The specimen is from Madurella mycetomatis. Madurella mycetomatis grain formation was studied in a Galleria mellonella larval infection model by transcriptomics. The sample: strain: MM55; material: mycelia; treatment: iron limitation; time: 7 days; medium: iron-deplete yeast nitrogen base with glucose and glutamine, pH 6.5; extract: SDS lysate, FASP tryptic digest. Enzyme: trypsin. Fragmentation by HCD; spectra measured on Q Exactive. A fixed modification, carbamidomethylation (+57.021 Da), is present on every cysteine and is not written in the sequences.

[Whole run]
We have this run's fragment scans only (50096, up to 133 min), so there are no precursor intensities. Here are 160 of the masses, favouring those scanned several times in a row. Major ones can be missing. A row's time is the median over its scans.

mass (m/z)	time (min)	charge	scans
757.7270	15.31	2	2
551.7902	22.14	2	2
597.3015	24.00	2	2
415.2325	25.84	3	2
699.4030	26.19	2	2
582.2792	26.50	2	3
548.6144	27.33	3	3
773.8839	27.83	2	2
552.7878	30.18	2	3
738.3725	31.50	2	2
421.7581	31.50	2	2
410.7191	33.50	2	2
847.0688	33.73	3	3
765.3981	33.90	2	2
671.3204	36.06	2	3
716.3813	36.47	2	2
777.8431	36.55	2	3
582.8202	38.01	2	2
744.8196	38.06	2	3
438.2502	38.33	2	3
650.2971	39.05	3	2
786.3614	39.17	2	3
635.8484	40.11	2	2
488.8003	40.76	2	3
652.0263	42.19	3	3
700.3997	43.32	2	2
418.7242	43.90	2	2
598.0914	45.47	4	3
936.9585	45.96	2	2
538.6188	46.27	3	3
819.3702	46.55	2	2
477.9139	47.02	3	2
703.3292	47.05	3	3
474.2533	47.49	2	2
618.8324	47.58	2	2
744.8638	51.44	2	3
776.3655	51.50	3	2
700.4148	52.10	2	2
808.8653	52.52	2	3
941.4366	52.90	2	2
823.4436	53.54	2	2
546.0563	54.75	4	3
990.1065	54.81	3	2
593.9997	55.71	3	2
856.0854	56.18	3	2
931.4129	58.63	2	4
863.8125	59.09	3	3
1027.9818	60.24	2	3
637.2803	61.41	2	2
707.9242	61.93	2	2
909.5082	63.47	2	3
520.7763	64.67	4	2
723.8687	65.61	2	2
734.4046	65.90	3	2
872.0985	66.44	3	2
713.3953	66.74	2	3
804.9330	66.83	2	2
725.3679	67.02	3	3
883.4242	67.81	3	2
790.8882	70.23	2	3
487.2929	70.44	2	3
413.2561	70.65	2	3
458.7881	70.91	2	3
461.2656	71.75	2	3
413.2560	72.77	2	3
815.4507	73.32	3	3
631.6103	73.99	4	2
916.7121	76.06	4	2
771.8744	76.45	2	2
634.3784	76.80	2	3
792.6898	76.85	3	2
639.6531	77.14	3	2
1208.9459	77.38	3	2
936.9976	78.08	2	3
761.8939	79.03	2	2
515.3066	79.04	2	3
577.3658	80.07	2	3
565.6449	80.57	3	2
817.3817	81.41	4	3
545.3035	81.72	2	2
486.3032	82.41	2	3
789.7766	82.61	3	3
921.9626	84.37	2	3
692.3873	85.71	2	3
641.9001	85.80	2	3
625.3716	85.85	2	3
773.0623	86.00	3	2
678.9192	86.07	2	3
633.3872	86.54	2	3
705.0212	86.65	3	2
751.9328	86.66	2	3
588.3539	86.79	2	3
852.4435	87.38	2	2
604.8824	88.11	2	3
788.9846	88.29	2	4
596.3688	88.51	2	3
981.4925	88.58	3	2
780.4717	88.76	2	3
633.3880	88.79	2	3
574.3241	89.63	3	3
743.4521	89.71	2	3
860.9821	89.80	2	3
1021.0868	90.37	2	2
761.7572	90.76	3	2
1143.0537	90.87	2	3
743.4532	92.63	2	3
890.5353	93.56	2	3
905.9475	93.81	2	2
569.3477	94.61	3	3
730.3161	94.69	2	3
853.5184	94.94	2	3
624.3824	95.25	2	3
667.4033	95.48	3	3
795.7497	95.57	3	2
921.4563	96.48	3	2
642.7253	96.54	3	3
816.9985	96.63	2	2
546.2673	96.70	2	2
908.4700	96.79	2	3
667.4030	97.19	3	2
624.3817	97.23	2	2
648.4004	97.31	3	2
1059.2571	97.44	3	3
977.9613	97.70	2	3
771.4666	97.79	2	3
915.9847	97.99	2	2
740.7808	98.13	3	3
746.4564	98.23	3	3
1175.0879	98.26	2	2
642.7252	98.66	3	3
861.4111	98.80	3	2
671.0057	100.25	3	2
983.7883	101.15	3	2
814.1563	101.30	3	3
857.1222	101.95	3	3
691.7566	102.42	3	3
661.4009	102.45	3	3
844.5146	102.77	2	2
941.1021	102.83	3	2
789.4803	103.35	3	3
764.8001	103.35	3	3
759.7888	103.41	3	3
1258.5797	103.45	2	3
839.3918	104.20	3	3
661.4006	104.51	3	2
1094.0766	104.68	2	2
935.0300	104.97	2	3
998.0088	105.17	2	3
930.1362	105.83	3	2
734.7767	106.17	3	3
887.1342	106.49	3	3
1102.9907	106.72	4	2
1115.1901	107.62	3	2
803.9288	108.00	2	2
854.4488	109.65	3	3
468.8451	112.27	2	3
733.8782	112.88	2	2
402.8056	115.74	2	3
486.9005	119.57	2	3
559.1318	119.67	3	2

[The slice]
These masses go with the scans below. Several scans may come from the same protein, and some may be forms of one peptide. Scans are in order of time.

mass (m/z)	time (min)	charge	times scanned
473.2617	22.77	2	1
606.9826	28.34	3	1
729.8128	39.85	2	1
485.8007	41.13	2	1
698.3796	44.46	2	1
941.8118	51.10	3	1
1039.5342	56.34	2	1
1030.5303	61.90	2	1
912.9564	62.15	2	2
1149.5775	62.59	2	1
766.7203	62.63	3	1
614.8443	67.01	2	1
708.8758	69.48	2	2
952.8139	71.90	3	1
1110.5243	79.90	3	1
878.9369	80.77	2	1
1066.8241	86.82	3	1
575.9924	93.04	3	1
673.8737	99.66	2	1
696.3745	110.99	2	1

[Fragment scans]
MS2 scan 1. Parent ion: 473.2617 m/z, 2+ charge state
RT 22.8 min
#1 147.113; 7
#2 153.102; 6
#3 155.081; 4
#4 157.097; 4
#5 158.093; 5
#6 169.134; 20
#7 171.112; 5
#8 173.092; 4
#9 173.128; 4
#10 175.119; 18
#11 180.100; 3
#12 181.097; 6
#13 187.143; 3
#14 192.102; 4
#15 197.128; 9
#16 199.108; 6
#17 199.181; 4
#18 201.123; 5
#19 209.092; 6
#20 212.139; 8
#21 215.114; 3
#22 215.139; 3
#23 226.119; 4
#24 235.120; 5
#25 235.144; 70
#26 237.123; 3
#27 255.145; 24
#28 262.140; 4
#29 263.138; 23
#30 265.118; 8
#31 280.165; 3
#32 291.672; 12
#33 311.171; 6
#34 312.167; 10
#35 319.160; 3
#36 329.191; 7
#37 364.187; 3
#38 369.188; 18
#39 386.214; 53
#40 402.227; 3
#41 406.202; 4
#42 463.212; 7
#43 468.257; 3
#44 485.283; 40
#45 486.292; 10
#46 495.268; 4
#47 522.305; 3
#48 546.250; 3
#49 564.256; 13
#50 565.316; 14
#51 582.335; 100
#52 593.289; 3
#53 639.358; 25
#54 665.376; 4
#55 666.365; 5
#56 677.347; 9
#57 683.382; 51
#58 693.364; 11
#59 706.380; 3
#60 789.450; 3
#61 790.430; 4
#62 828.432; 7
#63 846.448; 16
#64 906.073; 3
Identified fragments:
* 155.081 = internal GP
* 157.097 = internal VG
* 158.093 = y1-NH3
* 169.134 = internal PV-CO
* 171.112 = internal TP-CO
* 175.119 = y1
* 181.097 = internal TP-H2O
* 197.128 = internal PV
* 199.108 = internal TP
* 235.144 = a2
* 237.123 = internal YT-CO
* 255.145 = y2-NH3
* 263.138 = b2
* 265.118 = internal YT
* 291.672 = y6²⁺
* 311.171 = internal PVGG
* 312.167 = y3-NH3
* 329.191 = y3
* 364.187 = b3
* 369.188 = y4-NH3
* 386.214 = y4
* 468.257 = y5-NH3
* 485.283 = y5
* 582.335 = y6
* 665.376 = y7-H2O
* 683.382 = y7
* 828.432 = y8-H2O
* 846.448 = y8
Peptide matches:
* VYTPVGGPR: 0.99

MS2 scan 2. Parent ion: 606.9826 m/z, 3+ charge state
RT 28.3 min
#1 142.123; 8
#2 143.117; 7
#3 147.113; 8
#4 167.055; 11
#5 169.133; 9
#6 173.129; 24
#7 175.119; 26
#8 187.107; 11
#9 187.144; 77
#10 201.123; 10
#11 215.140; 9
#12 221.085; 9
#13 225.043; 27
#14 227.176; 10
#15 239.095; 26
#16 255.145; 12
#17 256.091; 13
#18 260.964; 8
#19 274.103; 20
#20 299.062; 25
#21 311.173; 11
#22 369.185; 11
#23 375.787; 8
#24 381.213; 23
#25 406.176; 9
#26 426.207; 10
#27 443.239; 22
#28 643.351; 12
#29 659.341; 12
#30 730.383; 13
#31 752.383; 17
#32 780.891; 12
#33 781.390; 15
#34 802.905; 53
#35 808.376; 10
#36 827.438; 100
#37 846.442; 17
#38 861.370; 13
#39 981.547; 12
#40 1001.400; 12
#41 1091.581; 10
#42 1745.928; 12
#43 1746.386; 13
Identified fragments:
* 175.119 = y1
* 187.144 = a2
* 215.140 = b2
* 255.145 = y2-NH3
* 311.173 = internal PVGG
* 369.185 = y4-NH3
* 752.383 = y14²⁺
* 802.905 = y15²⁺
* 846.442 = y8
Peptide matches:
* TITGETDRVYTPVGGPR: 0.90

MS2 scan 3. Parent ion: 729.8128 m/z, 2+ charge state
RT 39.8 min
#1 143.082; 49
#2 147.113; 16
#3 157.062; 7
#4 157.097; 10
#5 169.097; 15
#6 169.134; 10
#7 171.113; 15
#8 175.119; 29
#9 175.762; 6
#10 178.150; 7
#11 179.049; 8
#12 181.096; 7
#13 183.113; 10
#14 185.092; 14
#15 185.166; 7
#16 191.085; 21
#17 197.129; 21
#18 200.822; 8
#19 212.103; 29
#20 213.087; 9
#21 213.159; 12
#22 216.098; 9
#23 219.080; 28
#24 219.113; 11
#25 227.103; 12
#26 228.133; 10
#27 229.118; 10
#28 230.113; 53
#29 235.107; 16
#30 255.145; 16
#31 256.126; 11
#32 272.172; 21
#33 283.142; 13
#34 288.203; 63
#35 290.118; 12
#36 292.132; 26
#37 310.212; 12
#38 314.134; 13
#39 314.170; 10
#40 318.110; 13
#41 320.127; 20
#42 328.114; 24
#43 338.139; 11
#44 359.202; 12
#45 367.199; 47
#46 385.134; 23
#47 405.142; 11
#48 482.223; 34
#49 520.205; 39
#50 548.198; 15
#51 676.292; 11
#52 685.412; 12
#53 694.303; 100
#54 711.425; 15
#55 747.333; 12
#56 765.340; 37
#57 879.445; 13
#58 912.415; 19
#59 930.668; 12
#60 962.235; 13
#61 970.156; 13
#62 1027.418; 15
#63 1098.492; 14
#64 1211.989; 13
Identified fragments:
* 143.082 = b2
* 147.113 = y1
* 212.103 = b3-H2O
* 230.113 = b3
* 290.118 = internal ASM
* 318.110 = internal MAD
* 328.114 = internal PDD
* 367.199 = y3
* 385.134 = internal PDDG
* 405.142 = internal SMAD
* 482.223 = y4
* 548.198 = internal PDDGY
* 676.292 = y6-H2O
* 694.303 = y6
* 747.333 = y7-H2O
* 765.340 = y7
* 912.415 = y8
Peptide matches:
* AASMADFAPDDGYK: 0.99

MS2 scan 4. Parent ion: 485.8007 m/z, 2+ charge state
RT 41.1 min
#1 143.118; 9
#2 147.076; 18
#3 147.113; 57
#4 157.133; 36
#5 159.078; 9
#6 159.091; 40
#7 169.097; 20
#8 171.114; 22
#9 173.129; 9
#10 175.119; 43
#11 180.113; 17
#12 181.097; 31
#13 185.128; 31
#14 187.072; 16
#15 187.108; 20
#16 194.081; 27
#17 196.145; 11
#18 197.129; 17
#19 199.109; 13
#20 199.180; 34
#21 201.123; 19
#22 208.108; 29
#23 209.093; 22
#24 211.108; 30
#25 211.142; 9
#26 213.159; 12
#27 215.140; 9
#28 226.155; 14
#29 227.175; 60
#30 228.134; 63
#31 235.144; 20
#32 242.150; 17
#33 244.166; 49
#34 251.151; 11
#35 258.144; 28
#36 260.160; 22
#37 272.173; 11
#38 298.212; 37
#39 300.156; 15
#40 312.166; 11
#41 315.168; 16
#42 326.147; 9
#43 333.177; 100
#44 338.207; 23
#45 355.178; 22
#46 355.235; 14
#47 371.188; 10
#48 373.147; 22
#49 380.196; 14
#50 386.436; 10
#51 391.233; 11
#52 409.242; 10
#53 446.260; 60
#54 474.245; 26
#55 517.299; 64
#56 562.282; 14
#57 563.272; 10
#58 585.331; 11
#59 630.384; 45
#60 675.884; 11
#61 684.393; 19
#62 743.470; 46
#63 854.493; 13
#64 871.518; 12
Identified fragments:
* 147.113 = y1
* 211.108 = b2-NH3
* 228.134 = b2
* 242.150 = internal AIG
* 258.144 = y2-H2O
* 298.212 = internal LLA
* 300.156 = internal IGE
* 315.168 = y3-H2O
* 333.177 = y3
* 355.235 = internal QLL
* 446.260 = y4
* 517.299 = y5
* 630.384 = y6
* 743.470 = y7
* 854.493 = y8-NH3
* 871.518 = y8
Peptide matches:
* VQLLAIGEK: 0.99

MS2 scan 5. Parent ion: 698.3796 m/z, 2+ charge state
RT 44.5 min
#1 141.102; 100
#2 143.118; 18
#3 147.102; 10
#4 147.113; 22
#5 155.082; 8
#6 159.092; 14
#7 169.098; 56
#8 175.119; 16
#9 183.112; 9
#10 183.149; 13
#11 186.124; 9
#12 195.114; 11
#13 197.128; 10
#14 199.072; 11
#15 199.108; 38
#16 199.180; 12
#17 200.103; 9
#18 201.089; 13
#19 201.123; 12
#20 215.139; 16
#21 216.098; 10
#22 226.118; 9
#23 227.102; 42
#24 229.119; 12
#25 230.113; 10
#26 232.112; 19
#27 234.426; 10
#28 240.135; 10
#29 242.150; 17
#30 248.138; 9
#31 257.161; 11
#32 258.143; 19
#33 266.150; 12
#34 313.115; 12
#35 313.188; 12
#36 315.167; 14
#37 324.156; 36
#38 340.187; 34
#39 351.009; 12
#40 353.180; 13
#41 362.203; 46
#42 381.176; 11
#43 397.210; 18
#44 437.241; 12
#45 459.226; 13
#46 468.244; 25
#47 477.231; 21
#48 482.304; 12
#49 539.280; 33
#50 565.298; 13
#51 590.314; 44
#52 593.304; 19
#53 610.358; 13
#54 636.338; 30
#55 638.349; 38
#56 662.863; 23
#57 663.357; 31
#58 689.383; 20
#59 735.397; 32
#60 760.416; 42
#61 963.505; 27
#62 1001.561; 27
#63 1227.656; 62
Identified fragments:
* 141.102 = a2
* 147.113 = y1
* 169.098 = b2
* 195.114 = internal PP
* 199.108 = internal PE-CO
* 200.103 = internal QA
* 201.123 = internal ID-CO
* 216.098 = internal SQ
* 227.102 = internal PE
* 229.119 = internal ID
* 242.150 = internal LQ
* 248.138 = b3-H2O
* 257.161 = y2-H2O
* 258.143 = y2-NH3
* 266.150 = b3
* 313.188 = internal LQA
* 324.156 = internal PPE
* 340.187 = internal PEL
* 362.203 = y3
* 437.241 = internal PPEL
* 468.244 = internal PELQ
* 477.231 = y4
* 539.280 = internal PELQA
* 565.298 = internal PPELQ
* 590.314 = y5
* 636.338 = b6
* 638.349 = internal PELQAV
* 662.863 = y12²⁺
* 689.383 = y6
* 760.416 = y7
* 1001.561 = y9
* 1227.656 = y11
Peptide matches:
* APPELQAVIDSQK: 0.99

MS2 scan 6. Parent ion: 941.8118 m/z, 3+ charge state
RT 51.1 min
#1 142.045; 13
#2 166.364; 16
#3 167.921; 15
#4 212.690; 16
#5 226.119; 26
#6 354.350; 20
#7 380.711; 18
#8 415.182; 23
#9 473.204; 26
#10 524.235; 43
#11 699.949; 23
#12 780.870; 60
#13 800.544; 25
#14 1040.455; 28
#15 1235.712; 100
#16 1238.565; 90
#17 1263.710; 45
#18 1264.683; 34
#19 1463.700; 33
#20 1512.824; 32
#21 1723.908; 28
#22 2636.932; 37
Identified fragments:
* 780.870 = y14²⁺
* 1040.455 = y9
* 1235.712 = a13
* 1238.565 = y11
* 1263.710 = b13
Peptide matches:
* ATRPPTLSATPGLPPQPTVTFSDDNSR: 0.60

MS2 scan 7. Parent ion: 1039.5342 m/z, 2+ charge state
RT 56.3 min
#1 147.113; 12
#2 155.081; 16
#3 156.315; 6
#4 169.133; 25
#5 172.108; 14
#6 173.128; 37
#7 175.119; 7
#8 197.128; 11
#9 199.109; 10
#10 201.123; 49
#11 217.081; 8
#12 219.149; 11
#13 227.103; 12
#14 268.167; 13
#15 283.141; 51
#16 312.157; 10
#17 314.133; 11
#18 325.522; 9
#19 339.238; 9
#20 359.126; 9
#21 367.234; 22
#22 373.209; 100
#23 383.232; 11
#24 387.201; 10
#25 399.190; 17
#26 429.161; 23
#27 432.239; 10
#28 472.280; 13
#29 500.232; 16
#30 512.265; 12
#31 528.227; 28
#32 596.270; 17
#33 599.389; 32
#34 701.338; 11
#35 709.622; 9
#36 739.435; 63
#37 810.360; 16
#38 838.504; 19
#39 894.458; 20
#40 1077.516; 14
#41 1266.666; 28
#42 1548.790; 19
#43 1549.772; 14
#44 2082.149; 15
Identified fragments:
* 147.113 = y1
* 155.081 = internal PG
* 169.133 = internal VP-CO
* 173.128 = a2
* 197.128 = internal VP
* 199.109 = internal PT
* 201.123 = b2
* 217.081 = internal SE
* 227.103 = internal EP
* 268.167 = internal PGI
* 283.141 = internal PGQ
* 312.157 = internal DVP
* 314.133 = internal SEP
* 367.234 = internal VPGI
* 373.209 = y3
* 383.232 = b4-H2O
* 429.161 = internal PTDD
* 472.280 = y4
* 528.227 = internal PTDDV
* 596.270 = internal PGQPTD
* 739.435 = y7
* 838.504 = y8
* 1266.666 = y12
* 1548.790 = y15
Peptide matches:
* SLISEPGQPTDDVPGIVPEK: 0.90

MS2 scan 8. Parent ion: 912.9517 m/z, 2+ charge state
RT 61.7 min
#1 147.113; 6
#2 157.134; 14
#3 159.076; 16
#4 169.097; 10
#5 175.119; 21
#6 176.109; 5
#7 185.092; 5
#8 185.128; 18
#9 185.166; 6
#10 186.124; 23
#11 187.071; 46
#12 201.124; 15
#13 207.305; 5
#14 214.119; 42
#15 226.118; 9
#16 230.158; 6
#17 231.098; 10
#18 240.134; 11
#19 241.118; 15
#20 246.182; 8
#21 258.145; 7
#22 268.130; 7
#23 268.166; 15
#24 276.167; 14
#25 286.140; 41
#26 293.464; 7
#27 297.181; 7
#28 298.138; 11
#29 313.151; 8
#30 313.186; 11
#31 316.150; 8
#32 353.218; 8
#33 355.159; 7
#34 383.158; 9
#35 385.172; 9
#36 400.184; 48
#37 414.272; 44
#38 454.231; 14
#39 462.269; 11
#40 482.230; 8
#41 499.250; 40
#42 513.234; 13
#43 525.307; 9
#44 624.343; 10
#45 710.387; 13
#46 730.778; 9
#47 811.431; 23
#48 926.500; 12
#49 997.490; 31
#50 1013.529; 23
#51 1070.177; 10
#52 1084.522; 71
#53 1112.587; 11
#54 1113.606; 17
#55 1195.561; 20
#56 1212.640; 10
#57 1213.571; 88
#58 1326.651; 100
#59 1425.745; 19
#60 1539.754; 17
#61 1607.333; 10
Identified fragments:
* 159.076 = a2
* 175.119 = y1
* 186.124 = internal VN-CO
* 187.071 = b2
* 201.124 = internal VT
* 214.119 = internal VN
* 231.098 = internal ET
* 258.145 = a3
* 268.130 = b3-H2O
* 276.167 = y2
* 286.140 = b3
* 313.186 = internal VNV
* 383.158 = b4-NH3
* 400.184 = b4
* 462.269 = y4
* 482.230 = b5-NH3
* 499.250 = b5
* 710.387 = y6
* 811.431 = y7
* 997.490 = y9
* 1084.522 = y10
* 1195.561 = y11-H2O
* 1213.571 = y11
* 1326.651 = y12
* 1425.745 = y13
* 1539.754 = y14
Peptide matches:
* DAVNVIESGETTFSVTR: 0.99
Further peaks fit a co-eluting peptide: AILDSLVVSPTGEQPAVK, 2+, precursor 912.51. Ions: y1 147.113, b2 185.128, y2 246.182, y4 414.272, y9 926.500, y10 1013.529, y11 1112.587

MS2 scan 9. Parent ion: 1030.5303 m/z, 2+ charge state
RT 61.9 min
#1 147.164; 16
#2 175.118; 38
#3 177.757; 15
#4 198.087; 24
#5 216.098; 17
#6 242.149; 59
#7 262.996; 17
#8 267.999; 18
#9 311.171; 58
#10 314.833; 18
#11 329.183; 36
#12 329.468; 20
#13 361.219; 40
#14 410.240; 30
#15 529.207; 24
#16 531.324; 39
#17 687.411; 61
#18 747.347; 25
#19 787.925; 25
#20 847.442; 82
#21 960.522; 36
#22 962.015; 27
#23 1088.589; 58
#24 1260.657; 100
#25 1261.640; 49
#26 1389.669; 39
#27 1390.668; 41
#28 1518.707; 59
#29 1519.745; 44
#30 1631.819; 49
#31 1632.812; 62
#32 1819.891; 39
Identified fragments:
* 175.118 = y1
* 198.087 = internal QS-H2O
* 216.098 = internal QS
* 242.149 = b2
* 311.171 = b3-H2O
* 329.183 = b3
* 361.219 = y3
* 410.240 = b4-H2O
* 531.324 = y5
* 687.411 = y7
* 847.442 = y8
* 960.522 = y9
* 1088.589 = y10
* 1260.657 = y12
* 1389.669 = y13
* 1390.668 = y13 M+1
* 1518.707 = y14
* 1631.819 = y15
* 1632.812 = y15 M+1
Peptide matches:
* LQSVLEEGDQICGVGLSVR via the M+1 peak: 0.99

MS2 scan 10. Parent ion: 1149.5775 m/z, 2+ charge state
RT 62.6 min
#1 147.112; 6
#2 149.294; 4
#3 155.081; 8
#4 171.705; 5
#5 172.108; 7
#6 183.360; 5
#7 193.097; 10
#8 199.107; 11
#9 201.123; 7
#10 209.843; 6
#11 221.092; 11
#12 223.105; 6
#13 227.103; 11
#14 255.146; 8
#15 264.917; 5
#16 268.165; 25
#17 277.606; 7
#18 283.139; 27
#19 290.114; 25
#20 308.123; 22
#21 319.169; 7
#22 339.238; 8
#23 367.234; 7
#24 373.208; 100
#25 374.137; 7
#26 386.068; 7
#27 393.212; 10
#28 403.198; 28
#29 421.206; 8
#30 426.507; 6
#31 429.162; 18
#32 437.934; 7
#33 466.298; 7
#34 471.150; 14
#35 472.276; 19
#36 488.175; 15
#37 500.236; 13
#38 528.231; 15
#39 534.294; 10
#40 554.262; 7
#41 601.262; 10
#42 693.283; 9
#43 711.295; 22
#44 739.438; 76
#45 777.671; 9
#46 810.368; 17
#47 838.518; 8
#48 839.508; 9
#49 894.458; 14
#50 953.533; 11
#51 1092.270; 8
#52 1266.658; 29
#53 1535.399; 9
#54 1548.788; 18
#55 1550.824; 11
Relative to scan 7, the neutral mass is about 220.09 Da heavier. Recurring here: scan 7's y1, y3, y4, y7, y12 and y15. Shifted by that mass: that scan's b2 to 421.206 (b4 here).
Identified fragments:
* 147.112 = y1
* 155.081 = internal PG
* 193.097 = a2
* 199.107 = internal PT
* 201.123 = internal SL
* 221.092 = b2
* 227.103 = internal EP
* 268.165 = internal PGI
* 283.139 = internal PGQ
* 290.114 = b3-H2O
* 308.123 = b3
* 367.234 = internal VPGI
* 373.208 = y3
* 393.212 = a4
* 403.198 = b4-H2O
* 421.206 = b4
* 429.162 = internal PTDD
* 472.276 = y4
* 528.231 = internal PTDDV
* 534.294 = b5
* 739.438 = y7
* 953.533 = y9
* 1266.658 = y12
* 1548.788 = y15
Peptide matches:
* GYSLISEPGQPTDDVPGIVPEK: 0.99

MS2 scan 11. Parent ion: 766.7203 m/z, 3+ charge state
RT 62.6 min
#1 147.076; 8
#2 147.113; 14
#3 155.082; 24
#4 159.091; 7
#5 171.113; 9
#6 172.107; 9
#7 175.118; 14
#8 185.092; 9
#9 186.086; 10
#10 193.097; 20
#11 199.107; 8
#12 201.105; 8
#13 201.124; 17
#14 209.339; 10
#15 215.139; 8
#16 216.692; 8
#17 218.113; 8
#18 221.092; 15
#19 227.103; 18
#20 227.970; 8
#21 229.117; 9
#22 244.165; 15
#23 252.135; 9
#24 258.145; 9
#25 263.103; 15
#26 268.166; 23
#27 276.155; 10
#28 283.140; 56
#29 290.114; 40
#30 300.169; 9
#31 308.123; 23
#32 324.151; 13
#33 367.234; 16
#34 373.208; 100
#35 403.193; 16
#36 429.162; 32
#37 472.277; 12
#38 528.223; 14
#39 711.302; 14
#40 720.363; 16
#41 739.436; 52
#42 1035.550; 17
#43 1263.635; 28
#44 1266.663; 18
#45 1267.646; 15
Same neutral mass as scan 10, in a different charge state and at about the same time. Shared peaks include that scan's b2, b3, y1, y3, y4, y7 and y12.
Identified fragments:
* 147.113 = y1
* 155.082 = internal PG
* 171.113 = internal GI
* 186.086 = internal GQ
* 193.097 = a2
* 199.107 = internal PT
* 201.124 = internal SL
* 221.092 = b2
* 227.103 = internal EP
* 258.145 = y2-H2O
* 268.166 = internal PGI
* 276.155 = y2
* 283.140 = internal PGQ
* 290.114 = b3-H2O
* 308.123 = b3
* 367.234 = internal VPGI
* 373.208 = y3
* 403.193 = b4-H2O
* 429.162 = internal PTDD
* 472.277 = y4
* 739.436 = y7
* 1266.663 = y12
Peptide matches:
* GYSLISEPGQPTDDVPGIVPEK: 0.90

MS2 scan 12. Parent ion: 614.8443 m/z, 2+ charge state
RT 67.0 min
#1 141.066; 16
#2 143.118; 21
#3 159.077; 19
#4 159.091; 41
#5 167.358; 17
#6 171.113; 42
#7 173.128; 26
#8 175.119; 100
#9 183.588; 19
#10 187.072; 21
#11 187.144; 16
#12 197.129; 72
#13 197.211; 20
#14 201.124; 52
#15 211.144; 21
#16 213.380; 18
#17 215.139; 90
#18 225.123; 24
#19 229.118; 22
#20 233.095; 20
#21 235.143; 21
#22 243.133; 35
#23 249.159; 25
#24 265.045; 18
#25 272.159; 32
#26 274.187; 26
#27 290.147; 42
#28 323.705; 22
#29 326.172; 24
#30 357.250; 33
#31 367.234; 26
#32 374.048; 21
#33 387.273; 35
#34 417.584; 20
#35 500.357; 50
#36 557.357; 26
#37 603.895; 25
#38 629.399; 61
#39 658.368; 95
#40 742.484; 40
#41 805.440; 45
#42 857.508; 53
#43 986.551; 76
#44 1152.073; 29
Identified fragments:
* 175.119 = y1
* 215.139 = a2
* 225.123 = b2-H2O
* 243.133 = b2
* 274.187 = y2
* 387.273 = y3
* 500.357 = y4
* 629.399 = y5
* 742.484 = y6
* 857.508 = y7
* 986.551 = y8
Peptide matches:
* ELEDLEILVR: 0.99

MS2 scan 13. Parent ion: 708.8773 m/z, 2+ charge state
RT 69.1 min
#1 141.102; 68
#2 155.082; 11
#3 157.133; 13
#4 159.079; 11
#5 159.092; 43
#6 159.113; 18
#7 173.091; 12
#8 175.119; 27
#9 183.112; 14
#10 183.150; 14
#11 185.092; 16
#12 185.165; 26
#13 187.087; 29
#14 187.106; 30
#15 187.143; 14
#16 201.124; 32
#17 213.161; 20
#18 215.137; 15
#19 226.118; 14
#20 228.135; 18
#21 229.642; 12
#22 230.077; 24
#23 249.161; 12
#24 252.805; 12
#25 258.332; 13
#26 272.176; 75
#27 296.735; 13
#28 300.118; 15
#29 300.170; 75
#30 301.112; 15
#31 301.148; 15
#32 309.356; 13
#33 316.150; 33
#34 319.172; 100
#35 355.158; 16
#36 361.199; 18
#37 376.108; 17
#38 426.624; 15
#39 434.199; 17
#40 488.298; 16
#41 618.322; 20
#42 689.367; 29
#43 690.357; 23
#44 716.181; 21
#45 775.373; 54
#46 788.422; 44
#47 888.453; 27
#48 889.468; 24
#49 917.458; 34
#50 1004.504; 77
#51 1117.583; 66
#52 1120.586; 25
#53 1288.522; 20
Identified fragments:
* 159.092 = immonium W
* 175.119 = y1
* 183.112 = internal LS-H2O
* 201.124 = internal LS
* 272.176 = a2
* 300.170 = b2
* 301.148 = y6-NH3²⁺
* 316.150 = internal SEV
* 319.172 = y3
* 434.199 = y4
* 618.322 = y6
* 689.367 = y7
* 788.422 = y8
* 917.458 = y9
* 1004.504 = y10
* 1117.583 = y11
Peptide matches:
* LWLSEVAALDGSR: 0.99

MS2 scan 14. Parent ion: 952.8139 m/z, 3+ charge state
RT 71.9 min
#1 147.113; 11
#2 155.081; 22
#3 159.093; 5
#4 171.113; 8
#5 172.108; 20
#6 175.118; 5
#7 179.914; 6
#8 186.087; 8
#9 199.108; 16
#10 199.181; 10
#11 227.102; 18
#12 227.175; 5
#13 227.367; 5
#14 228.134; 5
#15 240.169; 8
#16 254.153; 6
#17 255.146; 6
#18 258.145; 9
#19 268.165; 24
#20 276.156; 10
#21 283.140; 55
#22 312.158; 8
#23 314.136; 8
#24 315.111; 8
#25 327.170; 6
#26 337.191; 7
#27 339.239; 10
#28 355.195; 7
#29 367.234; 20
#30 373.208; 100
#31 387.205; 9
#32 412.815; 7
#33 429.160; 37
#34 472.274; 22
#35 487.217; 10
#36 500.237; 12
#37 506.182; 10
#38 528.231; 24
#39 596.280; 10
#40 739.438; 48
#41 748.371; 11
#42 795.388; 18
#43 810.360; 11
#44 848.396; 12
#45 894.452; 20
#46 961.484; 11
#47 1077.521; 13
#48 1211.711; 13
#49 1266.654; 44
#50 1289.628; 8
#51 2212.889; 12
Relative to scan 10, the neutral mass is about 558.28 Da heavier. Recurring here: scan 10's y1, y3, y4, y7 and y12.
Identified fragments:
* 147.113 = y1
* 199.181 = a2
* 227.175 = b2
* 258.145 = y2-H2O
* 268.165 = internal PGI
* 276.156 = y2
* 283.140 = internal PGQ
* 312.158 = internal DVP
* 314.136 = internal SEP
* 355.195 = y3-H2O
* 367.234 = internal VPGI
* 373.208 = y3
* 387.205 = b3
* 429.160 = internal PTDD
* 472.274 = y4
* 528.231 = internal PTDDV
* 739.438 = y7
* 848.396 = b8-H2O
* 961.484 = b9-H2O
* 1266.654 = y12
Peptide matches:
* ILCATGYSLISEPGQPTDDVPGIVPEK: 0.90

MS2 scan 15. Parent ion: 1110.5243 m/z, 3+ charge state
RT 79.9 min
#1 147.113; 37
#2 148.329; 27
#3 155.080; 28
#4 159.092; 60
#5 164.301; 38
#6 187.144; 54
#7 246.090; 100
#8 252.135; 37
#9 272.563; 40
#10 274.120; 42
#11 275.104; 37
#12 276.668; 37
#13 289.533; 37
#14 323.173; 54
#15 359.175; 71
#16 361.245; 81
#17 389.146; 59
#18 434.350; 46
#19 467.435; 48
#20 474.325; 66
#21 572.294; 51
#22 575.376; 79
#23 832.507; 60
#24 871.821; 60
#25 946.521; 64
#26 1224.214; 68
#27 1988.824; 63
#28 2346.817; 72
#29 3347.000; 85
Identified fragments:
* 147.113 = y1
* 159.092 = immonium W
* 246.090 = b2
* 359.175 = b3
* 361.245 = y3
* 474.325 = y4
* 575.376 = y5
* 946.521 = y9
Peptide matches:
* NMLCVEPGSVSTWQSVESGDAFDGAQTITIK via the M+2 peak: 0.60

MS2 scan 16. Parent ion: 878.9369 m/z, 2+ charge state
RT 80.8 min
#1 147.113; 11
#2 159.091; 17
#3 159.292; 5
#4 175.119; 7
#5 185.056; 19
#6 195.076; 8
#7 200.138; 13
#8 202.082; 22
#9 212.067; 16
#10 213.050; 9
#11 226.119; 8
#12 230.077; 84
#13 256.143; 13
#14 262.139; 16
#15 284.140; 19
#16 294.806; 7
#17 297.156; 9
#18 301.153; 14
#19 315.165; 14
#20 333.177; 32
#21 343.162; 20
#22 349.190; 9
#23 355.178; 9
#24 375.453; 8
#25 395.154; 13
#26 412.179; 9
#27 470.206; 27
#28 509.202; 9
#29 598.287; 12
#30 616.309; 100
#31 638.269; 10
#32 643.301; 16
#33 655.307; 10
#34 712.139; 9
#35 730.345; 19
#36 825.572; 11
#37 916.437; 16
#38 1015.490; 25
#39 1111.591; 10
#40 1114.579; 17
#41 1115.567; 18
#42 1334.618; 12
Identified fragments:
* 147.113 = y1
* 159.091 = immonium W
* 202.082 = a2
* 212.067 = b2-H2O
* 213.050 = b2-NH3
* 230.077 = b2
* 256.143 = internal PW-CO
* 262.139 = y2
* 284.140 = internal PW
* 315.165 = a3
* 333.177 = y3
* 343.162 = b3
* 355.178 = internal PWA
* 412.179 = b4-H2O
* 470.206 = internal PWAD
* 616.309 = y5
* 643.301 = b6
* 730.345 = y6
* 916.437 = y7
* 1015.490 = y8
* 1114.579 = y9
Peptide matches:
* DNLSNVVVWNPWADK: 0.99

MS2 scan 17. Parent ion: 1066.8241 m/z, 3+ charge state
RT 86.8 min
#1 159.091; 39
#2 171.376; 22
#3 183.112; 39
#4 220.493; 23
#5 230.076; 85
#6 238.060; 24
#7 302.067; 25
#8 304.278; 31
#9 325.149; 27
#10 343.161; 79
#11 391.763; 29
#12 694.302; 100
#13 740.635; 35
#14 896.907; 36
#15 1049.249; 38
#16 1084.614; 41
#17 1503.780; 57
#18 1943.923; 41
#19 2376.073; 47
Identified fragments:
* 159.091 = immonium W
* 230.076 = b2
* 325.149 = b3-H2O
* 343.161 = b3
* 694.302 = y6
Peptide matches:
* DNLSN(deam)VVVWNPWADKAASMADFAPDDGYK via the M+1 peak: 0.35
* DNLSNVVVWN(deam)PWADKAASMADFAPDDGYK via the M+1 peak: 0.25

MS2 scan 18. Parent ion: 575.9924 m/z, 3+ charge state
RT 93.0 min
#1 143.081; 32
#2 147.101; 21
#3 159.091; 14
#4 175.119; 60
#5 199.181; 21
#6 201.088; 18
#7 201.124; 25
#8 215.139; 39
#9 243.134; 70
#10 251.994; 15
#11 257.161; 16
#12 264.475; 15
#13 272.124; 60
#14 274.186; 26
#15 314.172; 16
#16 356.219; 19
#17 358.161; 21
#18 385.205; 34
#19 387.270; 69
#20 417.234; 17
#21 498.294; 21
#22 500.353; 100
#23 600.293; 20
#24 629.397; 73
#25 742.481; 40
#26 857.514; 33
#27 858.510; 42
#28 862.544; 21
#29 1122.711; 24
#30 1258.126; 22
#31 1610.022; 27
Against scan 12, the neutral mass is about 497.28 Da heavier. The peaks in common include scan 12's y1, y2, y3, y4, y5, y6 and y7.
Identified fragments:
* 143.081 = b2
* 175.119 = y1
* 201.088 = internal AE
* 215.139 = internal EI-CO
* 243.134 = internal EI
* 257.161 = y2-NH3
* 272.124 = b3
* 274.186 = y2
* 314.172 = internal AEI
* 356.219 = internal EIL
* 358.161 = internal LED
* 385.205 = b4
* 387.270 = y3
* 498.294 = b5
* 500.353 = y4
* 629.397 = y5
* 742.481 = y6
* 857.514 = y7
Peptide matches:
* AAEILELEDLEILVR: 0.99

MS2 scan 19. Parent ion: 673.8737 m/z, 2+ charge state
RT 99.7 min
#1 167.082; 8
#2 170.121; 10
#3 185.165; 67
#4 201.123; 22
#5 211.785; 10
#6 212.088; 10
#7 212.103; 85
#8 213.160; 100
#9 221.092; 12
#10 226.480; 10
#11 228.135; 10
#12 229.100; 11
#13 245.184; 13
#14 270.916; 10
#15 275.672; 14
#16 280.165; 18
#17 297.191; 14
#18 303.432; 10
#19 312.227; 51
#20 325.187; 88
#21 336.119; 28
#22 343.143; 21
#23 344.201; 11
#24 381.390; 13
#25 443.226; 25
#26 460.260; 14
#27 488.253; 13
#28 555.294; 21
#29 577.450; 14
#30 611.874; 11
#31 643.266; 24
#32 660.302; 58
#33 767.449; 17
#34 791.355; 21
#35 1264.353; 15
Identified fragments: -
Peptide matches: unknown

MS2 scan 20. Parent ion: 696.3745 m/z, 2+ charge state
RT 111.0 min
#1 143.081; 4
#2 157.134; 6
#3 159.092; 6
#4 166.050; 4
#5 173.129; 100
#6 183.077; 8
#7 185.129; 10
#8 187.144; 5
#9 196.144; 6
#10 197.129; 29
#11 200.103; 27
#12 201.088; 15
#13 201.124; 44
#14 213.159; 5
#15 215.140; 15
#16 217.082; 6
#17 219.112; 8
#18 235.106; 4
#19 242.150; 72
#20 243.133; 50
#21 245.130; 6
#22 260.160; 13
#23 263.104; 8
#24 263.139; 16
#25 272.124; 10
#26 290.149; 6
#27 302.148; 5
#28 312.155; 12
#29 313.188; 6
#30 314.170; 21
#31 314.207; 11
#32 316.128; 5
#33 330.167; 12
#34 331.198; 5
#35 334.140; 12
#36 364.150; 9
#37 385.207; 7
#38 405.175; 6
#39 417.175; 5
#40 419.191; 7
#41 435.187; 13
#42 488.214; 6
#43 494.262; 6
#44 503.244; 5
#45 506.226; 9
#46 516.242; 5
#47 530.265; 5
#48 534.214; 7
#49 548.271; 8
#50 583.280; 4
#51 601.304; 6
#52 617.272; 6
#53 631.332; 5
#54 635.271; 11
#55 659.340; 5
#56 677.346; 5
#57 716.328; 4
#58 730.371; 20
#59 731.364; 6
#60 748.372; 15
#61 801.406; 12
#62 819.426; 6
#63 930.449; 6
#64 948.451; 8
Identified fragments:
* 173.129 = a2
* 201.124 = b2
* 242.150 = y2-H2O
* 243.133 = y2-NH3
* 260.160 = y2
* 272.124 = internal AAE
* 290.149 = internal FAA
* 312.155 = internal LTD-H2O
* 313.188 = y3-H2O
* 314.170 = y3-NH3
* 314.207 = b3
* 330.167 = internal LTD
* 331.198 = y3
* 334.140 = internal DFA
* 364.150 = internal TDF
* 385.207 = internal AAEL
* 405.175 = internal DFAA
* 419.191 = internal FAAE
* 435.187 = internal TDFA
* 659.340 = b6-H2O
* 677.346 = b6
* 730.371 = b7-H2O
* 801.406 = b8-H2O
* 819.426 = b8
* 930.449 = b9-H2O
Peptide matches:
* TVLTDFAAELAQL: 0.99

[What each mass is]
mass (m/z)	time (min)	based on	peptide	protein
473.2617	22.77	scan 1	VYTPVGGPR	Glucose-6-phosphate 1-epimerase (A0A175WHA3)
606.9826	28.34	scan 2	TITGETDRVYTPVGGPR	Glucose-6-phosphate 1-epimerase (A0A175WHA3)
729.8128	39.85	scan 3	AASMADFAPDDGYK	Glucose-6-phosphate 1-epimerase (A0A175WHA3)
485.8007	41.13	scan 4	VQLLAIGEK	Eukaryotic translation initiation factor 4E type 3 (A0A175W2U2)
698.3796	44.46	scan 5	APPELQAVIDSQK	Eukaryotic translation initiation factor 4E type 3 (A0A175W2U2)
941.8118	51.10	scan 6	ATRPPTLSATPGLPPQPTVTFSDDNSR (uncertain)	Glucose-6-phosphate 1-epimerase (A0A175WHA3), if the peptide is right
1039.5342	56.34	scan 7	SLISEPGQPTDDVPGIVPEK	Arginine biosynthesis bifunctional protein ArgJ, mitochondrial (A0A175VVU7)
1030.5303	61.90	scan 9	LQSVLEEGDQICGVGLSVR via the M+1 peak	Eukaryotic translation initiation factor 4E type 3 (A0A175W2U2)
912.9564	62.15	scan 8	DAVNVIESGETTFSVTR	Glucose-6-phosphate 1-epimerase (A0A175WHA3)
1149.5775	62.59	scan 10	GYSLISEPGQPTDDVPGIVPEK	Arginine biosynthesis bifunctional protein ArgJ, mitochondrial (A0A175VVU7)
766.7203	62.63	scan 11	GYSLISEPGQPTDDVPGIVPEK	Arginine biosynthesis bifunctional protein ArgJ, mitochondrial (A0A175VVU7)
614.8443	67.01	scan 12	ELEDLEILVR	Arginine biosynthesis bifunctional protein ArgJ, mitochondrial (A0A175VVU7)
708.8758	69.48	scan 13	LWLSEVAALDGSR	Glucose-6-phosphate 1-epimerase (A0A175WHA3)
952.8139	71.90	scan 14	ILCATGYSLISEPGQPTDDVPGIVPEK	Arginine biosynthesis bifunctional protein ArgJ, mitochondrial (A0A175VVU7)
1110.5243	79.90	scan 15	NMLCVEPGSVSTWQSVESGDAFDGAQTITIK via the M+2 peak (uncertain)	Glucose-6-phosphate 1-epimerase (A0A175WHA3), if the peptide is right
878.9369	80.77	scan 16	DNLSNVVVWNPWADK	Glucose-6-phosphate 1-epimerase (A0A175WHA3)
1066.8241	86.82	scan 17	DNLSN(deam)VVVWNPWADKAASMADFAPDDGYK via the M+1 peak (only a guess)	Glucose-6-phosphate 1-epimerase (A0A175WHA3), if the peptide is right
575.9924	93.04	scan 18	AAEILELEDLEILVR	Arginine biosynthesis bifunctional protein ArgJ, mitochondrial (A0A175VVU7)
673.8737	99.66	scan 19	unknown	-
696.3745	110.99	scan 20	TVLTDFAAELAQL	Arginine biosynthesis bifunctional protein ArgJ, mitochondrial (A0A175VVU7)

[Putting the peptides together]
- Scans 1, 2, 3, 8, 13 and 16: 6 peptides of Glucose-6-phosphate 1-epimerase (MMYC01_200241, A0A175WHA3). These scans cover residues 63-75 and 223-285 of its 319 residues. Scans 6, 15 and 17 may belong here too.
- Scans 4, 5 and 9: 3 peptides of Eukaryotic translation initiation factor 4E type 3 (MMYC01_204201, A0A175W2U2). These scans cover residues 147-174 and 228-240 of its 276 residues.
- Scans 7, 10, 11, 12, 14, 18 and 20: 6 peptides of Arginine biosynthesis bifunctional protein ArgJ, mitochondrial (MMYC01_207976, A0A175VVU7). These scans cover residues 309-321, 373-399 and 429-443 of its 471 residues.